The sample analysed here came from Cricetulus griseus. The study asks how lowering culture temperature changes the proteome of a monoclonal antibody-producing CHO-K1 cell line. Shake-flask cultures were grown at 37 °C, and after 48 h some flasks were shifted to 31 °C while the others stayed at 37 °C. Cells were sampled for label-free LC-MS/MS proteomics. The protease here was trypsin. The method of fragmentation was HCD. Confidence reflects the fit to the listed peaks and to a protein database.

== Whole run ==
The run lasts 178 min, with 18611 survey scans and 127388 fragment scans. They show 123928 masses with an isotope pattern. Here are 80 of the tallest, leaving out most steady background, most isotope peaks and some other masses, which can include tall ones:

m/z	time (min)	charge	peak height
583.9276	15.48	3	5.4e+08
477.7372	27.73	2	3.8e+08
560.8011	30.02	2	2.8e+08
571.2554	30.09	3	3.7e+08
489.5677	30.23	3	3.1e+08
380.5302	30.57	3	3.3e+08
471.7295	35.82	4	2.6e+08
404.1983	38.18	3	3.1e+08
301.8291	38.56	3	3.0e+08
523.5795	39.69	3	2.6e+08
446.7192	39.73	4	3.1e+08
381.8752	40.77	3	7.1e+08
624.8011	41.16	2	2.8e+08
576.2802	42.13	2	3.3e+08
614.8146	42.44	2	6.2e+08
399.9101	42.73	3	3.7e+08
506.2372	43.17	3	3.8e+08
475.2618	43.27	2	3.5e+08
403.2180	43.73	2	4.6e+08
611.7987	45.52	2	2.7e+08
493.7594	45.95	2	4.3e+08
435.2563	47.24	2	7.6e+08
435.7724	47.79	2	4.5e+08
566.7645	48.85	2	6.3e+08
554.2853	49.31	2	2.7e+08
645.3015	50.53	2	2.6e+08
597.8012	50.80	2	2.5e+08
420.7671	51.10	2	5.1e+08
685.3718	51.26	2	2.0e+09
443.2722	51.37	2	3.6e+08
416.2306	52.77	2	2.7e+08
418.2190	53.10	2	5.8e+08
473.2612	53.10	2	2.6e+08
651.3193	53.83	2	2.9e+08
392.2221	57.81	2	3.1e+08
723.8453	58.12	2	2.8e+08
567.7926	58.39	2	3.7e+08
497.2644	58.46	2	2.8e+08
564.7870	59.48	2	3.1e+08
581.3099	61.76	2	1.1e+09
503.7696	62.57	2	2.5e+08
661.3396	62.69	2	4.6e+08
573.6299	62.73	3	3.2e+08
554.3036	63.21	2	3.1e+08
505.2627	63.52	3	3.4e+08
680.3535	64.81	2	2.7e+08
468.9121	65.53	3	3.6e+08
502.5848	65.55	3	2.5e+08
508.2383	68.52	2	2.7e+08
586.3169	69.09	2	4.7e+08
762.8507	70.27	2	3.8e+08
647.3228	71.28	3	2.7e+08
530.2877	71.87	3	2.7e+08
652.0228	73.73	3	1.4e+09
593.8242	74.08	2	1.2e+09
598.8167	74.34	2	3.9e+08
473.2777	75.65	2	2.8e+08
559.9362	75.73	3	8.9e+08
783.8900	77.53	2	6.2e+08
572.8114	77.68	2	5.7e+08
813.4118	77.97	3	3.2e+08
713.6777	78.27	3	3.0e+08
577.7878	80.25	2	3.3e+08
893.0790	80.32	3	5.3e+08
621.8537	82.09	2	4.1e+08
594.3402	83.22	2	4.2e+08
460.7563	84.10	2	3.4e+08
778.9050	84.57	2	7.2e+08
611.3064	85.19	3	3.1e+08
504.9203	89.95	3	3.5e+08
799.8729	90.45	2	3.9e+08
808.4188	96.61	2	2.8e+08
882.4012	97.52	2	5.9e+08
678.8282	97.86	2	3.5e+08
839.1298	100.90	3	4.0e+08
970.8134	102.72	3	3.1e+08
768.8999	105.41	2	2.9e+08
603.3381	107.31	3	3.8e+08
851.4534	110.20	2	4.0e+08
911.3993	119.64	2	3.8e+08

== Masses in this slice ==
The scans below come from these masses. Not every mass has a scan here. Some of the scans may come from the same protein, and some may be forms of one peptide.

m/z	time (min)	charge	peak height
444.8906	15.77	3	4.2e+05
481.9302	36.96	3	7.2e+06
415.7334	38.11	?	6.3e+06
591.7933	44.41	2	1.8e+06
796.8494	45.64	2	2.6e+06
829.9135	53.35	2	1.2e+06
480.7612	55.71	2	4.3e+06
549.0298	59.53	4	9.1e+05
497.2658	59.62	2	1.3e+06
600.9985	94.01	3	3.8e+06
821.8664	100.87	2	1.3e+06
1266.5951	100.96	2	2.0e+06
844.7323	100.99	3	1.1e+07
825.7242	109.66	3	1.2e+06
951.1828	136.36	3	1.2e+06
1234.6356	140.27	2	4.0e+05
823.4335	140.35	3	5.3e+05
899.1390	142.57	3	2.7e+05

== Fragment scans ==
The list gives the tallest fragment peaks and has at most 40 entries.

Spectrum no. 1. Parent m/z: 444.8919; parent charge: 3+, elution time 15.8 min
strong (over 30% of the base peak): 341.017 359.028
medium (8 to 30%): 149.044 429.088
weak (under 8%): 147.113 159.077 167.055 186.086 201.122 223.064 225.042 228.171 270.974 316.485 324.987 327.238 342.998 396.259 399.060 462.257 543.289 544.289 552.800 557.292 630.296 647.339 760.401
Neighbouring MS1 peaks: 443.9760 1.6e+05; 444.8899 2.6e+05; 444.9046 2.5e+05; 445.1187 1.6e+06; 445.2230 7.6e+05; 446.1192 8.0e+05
Candidate: KVVDDEGQESVK
Confidence: fairly high, 90%
Lower-ranked matches: none in contention
Protein: Transcriptional regulator ATRX (H671_xg20278, A0A061HUQ5)
Peaks accounted for: 147.113 y1 | 462.257 y4 | 647.339 y6 | 228.171 b2 | 327.238 b3 | 557.292 b5

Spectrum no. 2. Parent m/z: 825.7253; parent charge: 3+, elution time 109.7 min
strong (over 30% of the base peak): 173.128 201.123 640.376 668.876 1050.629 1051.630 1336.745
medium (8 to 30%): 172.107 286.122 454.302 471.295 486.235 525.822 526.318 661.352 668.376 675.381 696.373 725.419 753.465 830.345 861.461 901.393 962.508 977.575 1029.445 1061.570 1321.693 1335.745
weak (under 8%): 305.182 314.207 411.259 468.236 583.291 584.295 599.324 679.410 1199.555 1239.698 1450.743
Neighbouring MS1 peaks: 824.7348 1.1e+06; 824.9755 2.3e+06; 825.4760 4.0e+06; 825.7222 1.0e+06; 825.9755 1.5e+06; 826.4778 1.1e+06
Candidate: QAFTDVATGSLGQGLGAACGMAYTGK
Confidence: low, 60%
Lower-ranked matches: none in contention
Protein: Transketolase (Tkt, G3GUU5), if the peptide is right
Peaks accounted for: 305.182 y3 | 468.236 y4 | 830.345 y8 | 901.393 y9 | 1029.445 y11 | 1199.555 y13 | 172.107 a2

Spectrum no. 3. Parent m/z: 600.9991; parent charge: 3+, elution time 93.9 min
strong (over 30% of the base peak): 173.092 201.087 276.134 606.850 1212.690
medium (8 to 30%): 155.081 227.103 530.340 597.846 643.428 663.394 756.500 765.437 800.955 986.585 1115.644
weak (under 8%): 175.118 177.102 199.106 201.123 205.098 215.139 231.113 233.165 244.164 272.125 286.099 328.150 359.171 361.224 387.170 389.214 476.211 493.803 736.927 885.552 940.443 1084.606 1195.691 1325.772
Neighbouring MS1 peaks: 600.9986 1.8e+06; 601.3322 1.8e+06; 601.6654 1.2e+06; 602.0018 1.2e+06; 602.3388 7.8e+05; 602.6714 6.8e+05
Candidate: AEAGFLPETELLNLRK
Confidence: high, 99%
Lower-ranked matches: none in contention
Protein: Transketolase (Tkt, G3GUU5)
Peaks accounted for: 530.340 y4 | 643.428 y5 | 756.500 y6 | 885.552 y7 | 986.585 y8 | 493.803 y8(2+) | 1115.644 y9 | 1212.690 y10 | 606.850 y10(2+) | 1325.772 y11 | 663.394 y11(2+) | 736.927 y12(2+) | 765.437 y13(2+) | 800.955 y14(2+) | 201.087 b2 | 272.125 b3 | 476.211 b5 | 597.846 y10-H2O(2+) | 173.092 a2 | 177.102 internal GF-CO | 199.106 internal PE-CO | 205.098 internal GF | 227.103 internal PE | 276.134 internal AGF | 328.150 internal PET

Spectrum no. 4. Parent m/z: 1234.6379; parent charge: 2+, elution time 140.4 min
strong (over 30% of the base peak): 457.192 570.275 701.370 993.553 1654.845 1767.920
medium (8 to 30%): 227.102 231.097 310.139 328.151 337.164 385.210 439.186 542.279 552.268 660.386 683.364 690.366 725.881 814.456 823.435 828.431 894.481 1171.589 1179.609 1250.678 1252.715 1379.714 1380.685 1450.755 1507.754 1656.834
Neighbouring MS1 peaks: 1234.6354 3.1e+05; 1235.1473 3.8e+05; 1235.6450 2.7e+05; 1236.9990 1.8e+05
Candidate: GHAAPILYAVWAEAGFLPETELL
Confidence: high, 99%
Lower-ranked matches: none in contention
Protein: Transketolase (Tkt, G3GUU5)
Peaks accounted for: 701.370 y6 | 814.456 y7 | 337.164 b4 | 660.386 b7 | 823.435 b8 | 894.481 b9 | 993.553 b10 | 1179.609 b11 | 1250.678 b12 | 1379.714 b13 | 690.366 b13(2+) | 1450.755 b14 | 725.881 b14(2+) | 1507.754 b15 | 1654.845 b16 | 1767.920 b17 | 683.364 y6-H2O | 227.102 internal PE | 231.097 internal ET | 310.139 internal PET-H2O | 328.151 internal PET | 457.192 internal PETE | 570.275 internal PETEL

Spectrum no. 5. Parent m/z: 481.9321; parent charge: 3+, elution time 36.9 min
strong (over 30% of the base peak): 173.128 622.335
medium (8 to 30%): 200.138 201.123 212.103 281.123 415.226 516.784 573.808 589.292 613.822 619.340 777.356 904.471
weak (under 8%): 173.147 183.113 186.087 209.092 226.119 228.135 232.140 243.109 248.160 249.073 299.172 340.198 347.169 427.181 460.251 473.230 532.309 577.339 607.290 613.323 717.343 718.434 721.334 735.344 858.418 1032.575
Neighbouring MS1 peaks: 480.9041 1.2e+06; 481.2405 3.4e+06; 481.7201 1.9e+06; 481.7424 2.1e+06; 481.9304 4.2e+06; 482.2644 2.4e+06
Candidate: SLPNKGEVSGNLTK
Confidence: high, 98%
Lower-ranked matches: none in contention
Protein: Gag polyprotein (gag, A0A7T1TE35)
Peaks accounted for: 248.160 y2 | 532.309 y5 | 619.340 y6 | 904.471 y9 | 1032.575 y10 | 516.784 y10(2+) | 573.808 y11(2+) | 622.335 y12(2+) | 201.123 b2 | 299.172 b6(2+) | 415.226 y8-H2O(2+) | 613.822 y12-NH3(2+) | 183.113 b2-H2O | 173.128 a2 | 200.138 internal NL-CO | 212.103 internal PN | 228.135 internal NL | 340.198 internal PNK

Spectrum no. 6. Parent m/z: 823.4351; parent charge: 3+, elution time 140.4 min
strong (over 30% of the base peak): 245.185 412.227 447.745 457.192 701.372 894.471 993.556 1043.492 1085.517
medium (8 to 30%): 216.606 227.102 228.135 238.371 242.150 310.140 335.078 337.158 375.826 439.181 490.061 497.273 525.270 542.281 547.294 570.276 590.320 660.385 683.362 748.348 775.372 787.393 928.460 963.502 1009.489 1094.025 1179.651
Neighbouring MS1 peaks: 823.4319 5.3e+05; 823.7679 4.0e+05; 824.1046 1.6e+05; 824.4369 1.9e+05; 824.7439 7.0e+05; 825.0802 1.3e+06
Same neutral mass as scan 4, at another charge and at about the same time. Recurring here: that scan's b4, b7, b9, b10 and y6.
Candidate: GHAAPILYAVWAEAGFLPETELL
Confidence: fairly high, 90%
Lower-ranked matches: none in contention
Protein: Transketolase (Tkt, G3GUU5)
Peaks accounted for: 245.185 y2 | 701.372 y6 | 337.158 b4 | 547.294 b6 | 660.385 b7 | 412.227 b8(2+) | 894.471 b9 | 447.745 b9(2+) | 993.556 b10 | 497.273 b10(2+) | 1179.651 b11 | 590.320 b11(2+) | 683.362 y6-H2O | 227.102 internal PE | 457.192 internal PETE | 570.276 internal PETEL

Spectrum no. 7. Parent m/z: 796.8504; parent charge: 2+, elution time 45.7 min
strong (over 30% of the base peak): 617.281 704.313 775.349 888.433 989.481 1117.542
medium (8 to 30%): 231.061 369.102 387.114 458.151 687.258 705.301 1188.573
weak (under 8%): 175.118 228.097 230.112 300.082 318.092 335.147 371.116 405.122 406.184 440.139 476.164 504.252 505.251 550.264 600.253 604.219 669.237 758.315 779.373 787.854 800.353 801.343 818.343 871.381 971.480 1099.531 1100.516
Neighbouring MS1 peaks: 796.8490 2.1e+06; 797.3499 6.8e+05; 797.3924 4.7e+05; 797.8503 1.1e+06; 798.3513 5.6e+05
Candidate: DDSSAQTLASPNAC(cam)R
Confidence: high, 99%
Lower-ranked matches: none in contention
Protein: TBC1 domain family member 15 (Tbc1d15, A0A8C2MJC3)
Peaks accounted for: 175.118 y1 | 335.147 y2 | 406.184 y3 | 617.281 y5 | 704.313 y6 | 775.349 y7 | 888.433 y8 | 989.481 y9 | 1117.542 y10 | 1188.573 y11 | 231.061 b2 | 318.092 b3 | 405.122 b4 | 476.164 b5 | 604.219 b6 | 818.343 b8 | 600.253 y5-NH3 | 758.315 y7-NH3 | 1099.531 y10-H2O | 1100.516 y10-NH3 | 550.264 y10-H2O(2+) | 300.082 b3-H2O | 387.114 b4-H2O | 458.151 b5-H2O | 687.258 b7-H2O | 871.381 b9-H2O | 230.112 internal QT

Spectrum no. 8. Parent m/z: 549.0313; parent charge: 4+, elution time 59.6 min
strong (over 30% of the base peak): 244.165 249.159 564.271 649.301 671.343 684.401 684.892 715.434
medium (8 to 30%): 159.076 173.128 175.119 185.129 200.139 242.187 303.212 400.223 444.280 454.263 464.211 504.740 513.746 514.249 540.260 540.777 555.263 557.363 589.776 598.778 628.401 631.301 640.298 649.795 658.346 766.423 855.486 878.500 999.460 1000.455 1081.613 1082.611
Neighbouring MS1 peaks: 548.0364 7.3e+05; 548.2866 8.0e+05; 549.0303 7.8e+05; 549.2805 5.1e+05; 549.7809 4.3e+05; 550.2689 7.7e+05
Candidate: KLDDSHSGSVTSTYSALTVPK
Confidence: high, 99%
Lower-ranked matches: none in contention
Protein: Transcriptional regulator ATRX (H671_xg20278, A0A061HUQ5)
Peaks accounted for: 244.165 y2 | 444.280 y4 | 557.363 y5 | 628.401 y6 | 715.434 y7 | 878.500 y8 | 242.187 b2 | 464.211 b9(2+) | 513.746 b10(2+) | 564.271 b11(2+) | 504.740 b10-H2O(2+) | 555.263 b11-H2O(2+) | 598.778 b12-H2O(2+) | 649.301 b13-H2O(2+) | 649.795 b13-NH3(2+) | 159.076 internal SA | 185.129 internal AL | 514.249 b10(2+) iso1

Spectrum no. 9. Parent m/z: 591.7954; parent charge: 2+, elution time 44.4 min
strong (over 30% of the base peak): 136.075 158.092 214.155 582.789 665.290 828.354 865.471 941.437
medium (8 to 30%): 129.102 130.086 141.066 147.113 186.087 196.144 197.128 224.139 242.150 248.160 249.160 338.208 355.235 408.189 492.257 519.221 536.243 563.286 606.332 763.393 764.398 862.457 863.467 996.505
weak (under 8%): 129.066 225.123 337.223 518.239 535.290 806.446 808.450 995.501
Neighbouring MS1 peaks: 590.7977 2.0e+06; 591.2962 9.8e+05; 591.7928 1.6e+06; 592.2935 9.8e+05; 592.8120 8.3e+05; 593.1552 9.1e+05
Candidate: QLIYEQC(cam)TK
Confidence: high, 99%
Lower-ranked matches: none in contention
Protein: Gag polyprotein (gag, A0A7T1TE35)
Peaks accounted for: 147.113 y1 | 248.160 y2 | 408.189 y3 | 536.243 y4 | 665.290 y5 | 828.354 y6 | 941.437 y7 | 242.150 b2 | 355.235 b3 | 129.102 y1-H2O | 130.086 y1-NH3 | 518.239 y4-H2O | 519.221 y4-NH3 | 224.139 b2-H2O | 225.123 b2-NH3 | 337.223 b3-H2O | 338.208 b3-NH3 | 214.155 a2 | 582.789 p-H2O(2+) | 136.075 imm(Y)

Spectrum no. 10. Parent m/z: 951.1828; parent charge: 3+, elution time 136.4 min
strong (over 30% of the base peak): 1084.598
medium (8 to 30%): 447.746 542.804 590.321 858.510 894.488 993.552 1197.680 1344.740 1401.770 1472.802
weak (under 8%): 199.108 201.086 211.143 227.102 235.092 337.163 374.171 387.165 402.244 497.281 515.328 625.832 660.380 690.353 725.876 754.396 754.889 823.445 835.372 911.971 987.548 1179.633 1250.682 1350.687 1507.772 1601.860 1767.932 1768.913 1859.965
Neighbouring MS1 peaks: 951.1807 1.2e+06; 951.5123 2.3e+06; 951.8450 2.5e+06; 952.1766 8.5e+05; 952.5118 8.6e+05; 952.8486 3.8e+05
Compared with scan 6, this peptide measures about 383.24 Da heavier. The peaks in common include scan 6's b4, b7, b9, b9(2+), b10, b10(2+), b11 and b11(2+). Moved by the same mass: scan 6's y6 to 1084.598 (y9 here).
Candidate: GHAAPILYAVWAEAGFLPETELLNLR
Confidence: fairly high, 90%
Lower-ranked matches: none in contention
Protein: Transketolase (Tkt, G3GUU5)
Peaks accounted for: 402.244 y3 | 515.328 y4 | 858.510 y7 | 987.548 y8 | 1084.598 y9 | 542.804 y9(2+) | 1197.680 y10 | 1344.740 y11 | 1401.770 y12 | 1472.802 y13 | 1601.860 y14 | 337.163 b4 | 660.380 b7 | 823.445 b8 | 894.488 b9 | 447.746 b9(2+) | 993.552 b10 | 497.281 b10(2+) | 1179.633 b11 | 590.321 b11(2+) | 1250.682 b12 | 625.832 b12(2+) | 690.353 b13(2+) | 725.876 b14(2+) | 1507.772 b15 | 754.396 b15(2+) | 1767.932 b17 | 199.108 internal PE-CO | 201.086 internal AE | 211.143 internal PI | 227.102 internal PE | 387.165 internal WAE

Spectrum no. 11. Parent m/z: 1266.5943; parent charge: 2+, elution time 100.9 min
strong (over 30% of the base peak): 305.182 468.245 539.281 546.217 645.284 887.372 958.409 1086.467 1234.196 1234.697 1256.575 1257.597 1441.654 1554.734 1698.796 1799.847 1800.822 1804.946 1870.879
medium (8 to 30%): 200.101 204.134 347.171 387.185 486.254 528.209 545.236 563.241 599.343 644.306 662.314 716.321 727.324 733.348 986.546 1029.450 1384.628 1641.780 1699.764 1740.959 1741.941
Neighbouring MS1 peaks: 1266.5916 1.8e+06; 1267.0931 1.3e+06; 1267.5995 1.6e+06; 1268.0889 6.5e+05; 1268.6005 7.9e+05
Candidate: QAFTDVATGSLGQGLGAAC(cam)GMAYTGK
Confidence: high, 99%
Lower-ranked matches: none in contention
Protein: Transketolase (Tkt, G3GUU5)
Peaks accounted for: 204.134 y2 | 305.182 y3 | 468.245 y4 | 539.281 y5 | 887.372 y8 | 958.409 y9 | 1029.450 y10 | 1086.467 y11 | 1256.575 y13 | 1384.628 y14 | 1441.654 y15 | 1554.734 y16 | 1641.780 y17 | 1698.796 y18 | 1799.847 y19 | 1870.879 y20 | 200.101 b2 | 347.171 b3 | 563.241 b5 | 662.314 b6 | 733.348 b7 | 545.236 b5-H2O | 546.217 b5-NH3 | 644.306 b6-H2O | 645.284 b6-NH3 | 716.321 b7-NH3 | 1257.597 p-H2O(2+) | 387.185 internal TDVA

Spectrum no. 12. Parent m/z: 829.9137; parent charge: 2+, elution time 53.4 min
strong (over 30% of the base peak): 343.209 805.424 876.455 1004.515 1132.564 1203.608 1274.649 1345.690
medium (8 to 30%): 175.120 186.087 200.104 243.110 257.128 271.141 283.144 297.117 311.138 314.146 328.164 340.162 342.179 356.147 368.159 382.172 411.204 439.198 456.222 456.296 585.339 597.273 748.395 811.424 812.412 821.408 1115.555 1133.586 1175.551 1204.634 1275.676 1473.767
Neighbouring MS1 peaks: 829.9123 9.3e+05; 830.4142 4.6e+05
Candidate: GQGAAAAQQAGYEIPAR
Confidence: high, 99%
Lower-ranked matches: none in contention
Protein: Kinesin light chain (H671_1g1516, A0A061IMU2)
Peaks accounted for: 175.120 y1 | 343.209 y3 | 456.296 y4 | 585.339 y5 | 748.395 y6 | 805.424 y7 | 876.455 y8 | 1004.515 y9 | 1132.564 y10 | 1203.608 y11 | 1274.649 y12 | 1345.690 y13 | 1473.767 y15 | 186.087 b2 | 243.110 b3 | 314.146 b4 | 456.222 b6 | 1115.555 y10-NH3 | 297.117 b4-NH3 | 368.159 b5-NH3 | 439.198 b6-NH3 | 821.408 p-NH3(2+) | 200.104 internal AQ | 271.141 internal AAQ | 328.164 internal AQQ | 342.179 internal AAAQ

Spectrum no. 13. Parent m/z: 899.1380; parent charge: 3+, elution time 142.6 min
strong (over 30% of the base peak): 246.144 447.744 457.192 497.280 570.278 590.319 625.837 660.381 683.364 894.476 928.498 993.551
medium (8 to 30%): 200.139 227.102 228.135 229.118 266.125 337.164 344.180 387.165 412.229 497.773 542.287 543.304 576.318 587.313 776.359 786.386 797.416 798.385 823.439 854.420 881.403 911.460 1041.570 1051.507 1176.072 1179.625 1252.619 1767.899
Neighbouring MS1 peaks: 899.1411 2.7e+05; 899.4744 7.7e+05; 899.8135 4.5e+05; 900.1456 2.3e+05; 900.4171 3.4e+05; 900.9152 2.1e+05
Against scan 10, the neutral mass is about 156.13 Da lighter. Shared peaks include that scan's b9, b9(2+), b10, b10(2+), b11, b11(2+), b12(2+) and b17.
Candidate: GHAAPILYAVWAEAGFLPETELLNL
Confidence: fairly high, 90%
Lower-ranked matches: none in contention
Protein: Transketolase (Tkt, G3GUU5)
Peaks accounted for: 246.144 y2 | 928.498 y8 | 1041.570 y9 | 266.125 b3 | 337.164 b4 | 660.381 b7 | 823.439 b8 | 412.229 b8(2+) | 894.476 b9 | 447.744 b9(2+) | 993.551 b10 | 497.280 b10(2+) | 1179.625 b11 | 590.319 b11(2+) | 625.837 b12(2+) | 1767.899 b17 | 228.135 y2-H2O | 229.118 y2-NH3 | 911.460 y8-NH3 | 227.102 internal PE | 344.180 internal TEL | 387.165 internal WAE | 457.192 internal PETE | 570.278 internal PETEL | 683.364 internal PETELL

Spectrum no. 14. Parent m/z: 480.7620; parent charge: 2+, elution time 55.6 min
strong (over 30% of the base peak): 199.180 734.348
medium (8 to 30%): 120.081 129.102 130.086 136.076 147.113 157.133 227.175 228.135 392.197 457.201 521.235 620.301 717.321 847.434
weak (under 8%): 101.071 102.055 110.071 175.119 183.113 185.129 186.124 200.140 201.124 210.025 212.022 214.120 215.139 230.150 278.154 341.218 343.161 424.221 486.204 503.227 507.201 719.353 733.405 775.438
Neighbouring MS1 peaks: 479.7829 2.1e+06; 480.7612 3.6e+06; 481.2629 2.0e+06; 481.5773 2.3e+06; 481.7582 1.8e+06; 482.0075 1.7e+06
Candidate: LLNVENMK
Confidence: high, 99%
Lower-ranked matches: none in contention
Protein: TBC1 domain family member 15 (Tbc1d15, A0A8C2MJC3)
Peaks accounted for: 147.113 y1 | 278.154 y2 | 392.197 y3 | 521.235 y4 | 620.301 y5 | 734.348 y6 | 847.434 y7 | 424.221 y7(2+) | 227.175 b2 | 341.218 b3 | 129.102 y1-H2O | 130.086 y1-NH3 | 503.227 y4-H2O | 717.321 y6-NH3 | 199.180 a2 | 186.124 internal NV-CO | 200.140 internal LN-CO | 214.120 internal NV | 228.135 internal LN | 343.161 internal NVE | 457.201 internal NVEN | 102.055 imm(E)

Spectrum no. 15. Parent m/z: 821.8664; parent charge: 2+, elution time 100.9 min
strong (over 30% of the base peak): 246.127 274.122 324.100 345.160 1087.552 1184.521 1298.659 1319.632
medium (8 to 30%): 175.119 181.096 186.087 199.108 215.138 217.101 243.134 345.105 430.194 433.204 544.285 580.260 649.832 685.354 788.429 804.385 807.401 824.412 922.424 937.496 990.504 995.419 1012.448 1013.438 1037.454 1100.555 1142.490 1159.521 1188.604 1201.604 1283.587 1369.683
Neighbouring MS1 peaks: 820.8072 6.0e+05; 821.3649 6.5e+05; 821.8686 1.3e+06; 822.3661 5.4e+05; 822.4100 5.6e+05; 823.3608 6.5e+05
Candidate: YC(cam)MTPSDWTNLVR
Confidence: high, 99%
Lower-ranked matches: none in contention
Protein: Gag polyprotein (gag, A0A7T1TE35)
Peaks accounted for: 175.119 y1 | 788.429 y6 | 990.504 y8 | 1087.552 y9 | 544.285 y9(2+) | 1188.604 y10 | 1319.632 y11 | 324.100 b2
Another precursor seems to contribute: GDDGIFDDNFIEER/2 at m/z 821.35, with 345.105 b4 | 433.204 y3 | 807.401 y6 | 922.424 y7 | 1037.454 y8 | 1184.521 y9

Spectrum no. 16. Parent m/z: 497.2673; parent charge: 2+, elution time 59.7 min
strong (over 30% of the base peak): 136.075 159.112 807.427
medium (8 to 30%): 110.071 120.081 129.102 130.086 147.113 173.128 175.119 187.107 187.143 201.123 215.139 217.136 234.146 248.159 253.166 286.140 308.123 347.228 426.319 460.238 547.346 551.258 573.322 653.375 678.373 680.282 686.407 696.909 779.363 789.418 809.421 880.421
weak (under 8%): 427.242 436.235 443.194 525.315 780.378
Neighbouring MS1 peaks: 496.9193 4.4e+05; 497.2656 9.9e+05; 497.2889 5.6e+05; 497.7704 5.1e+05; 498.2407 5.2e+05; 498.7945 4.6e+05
Candidate: SVEMSIISK
Confidence: high, 99%
Lower-ranked matches: none in contention
Protein: Transcriptional regulator ATRX (H671_xg20278, A0A061HUQ5)
Peaks accounted for: 147.113 y1 | 234.146 y2 | 347.228 y3 | 547.346 y5 | 807.427 y7 | 187.107 b2 | 129.102 y1-H2O | 130.086 y1-NH3 | 789.418 y7-H2O | 159.112 a2

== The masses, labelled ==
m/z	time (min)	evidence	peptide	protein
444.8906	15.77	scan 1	KVVDDEGQESVK	Transcriptional regulator ATRX (A0A061HUQ5)
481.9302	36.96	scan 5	SLPNKGEVSGNLTK	gag
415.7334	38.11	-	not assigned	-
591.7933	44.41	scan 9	QLIYEQC(cam)TK	gag
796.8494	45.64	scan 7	DDSSAQTLASPNAC(cam)R	Tbc1d15
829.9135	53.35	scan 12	GQGAAAAQQAGYEIPAR	Kinesin light chain (A0A061IMU2)
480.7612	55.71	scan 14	LLNVENMK	Tbc1d15
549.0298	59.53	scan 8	KLDDSHSGSVTSTYSALTVPK	Transcriptional regulator ATRX (A0A061HUQ5)
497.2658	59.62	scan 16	SVEMSIISK	Transcriptional regulator ATRX (A0A061HUQ5)
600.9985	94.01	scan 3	AEAGFLPETELLNLRK	Tkt
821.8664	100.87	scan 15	YC(cam)MTPSDWTNLVR	gag
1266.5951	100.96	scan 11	QAFTDVATGSLGQGLGAAC(cam)GMAYTGK	Tkt
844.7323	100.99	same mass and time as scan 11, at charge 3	QAFTDVATGSLGQGLGAAC(cam)GMAYTGK	Tkt
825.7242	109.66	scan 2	QAFTDVATGSLGQGLGAACGMAYTGK (uncertain)	Tkt, if the peptide is right
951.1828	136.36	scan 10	GHAAPILYAVWAEAGFLPETELLNLR	Tkt
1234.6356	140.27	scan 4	GHAAPILYAVWAEAGFLPETELL	Tkt
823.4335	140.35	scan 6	GHAAPILYAVWAEAGFLPETELL	Tkt
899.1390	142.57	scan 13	GHAAPILYAVWAEAGFLPETELLNL	Tkt

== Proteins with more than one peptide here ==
- Scans 1, 8 and 16: 3 peptides of Transcriptional regulator ATRX (H671_xg20278, A0A061HUQ5). These scans cover residues 724-744, 1179-1187 and 1240-1251 of its 2838 residues.
- Scans 3, 4, 6, 10, 11 and 13: 5 peptides of Transketolase (Tkt, G3GUU5). These scans cover residues 76-102 and 115-140 of its 623 residues. Scan 2 may belong here too.
- Scans 5, 9 and 15: 3 peptides of Gag polyprotein (gag, A0A7T1TE35). These scans cover residues 282-294, 364-377 and 413-421 of its 596 residues.
- Scans 7 and 14: 2 peptides of TBC1 domain family member 15 (Tbc1d15, A0A8C2MJC3). These scans cover residues 315-322 and 655-669 of its 673 residues.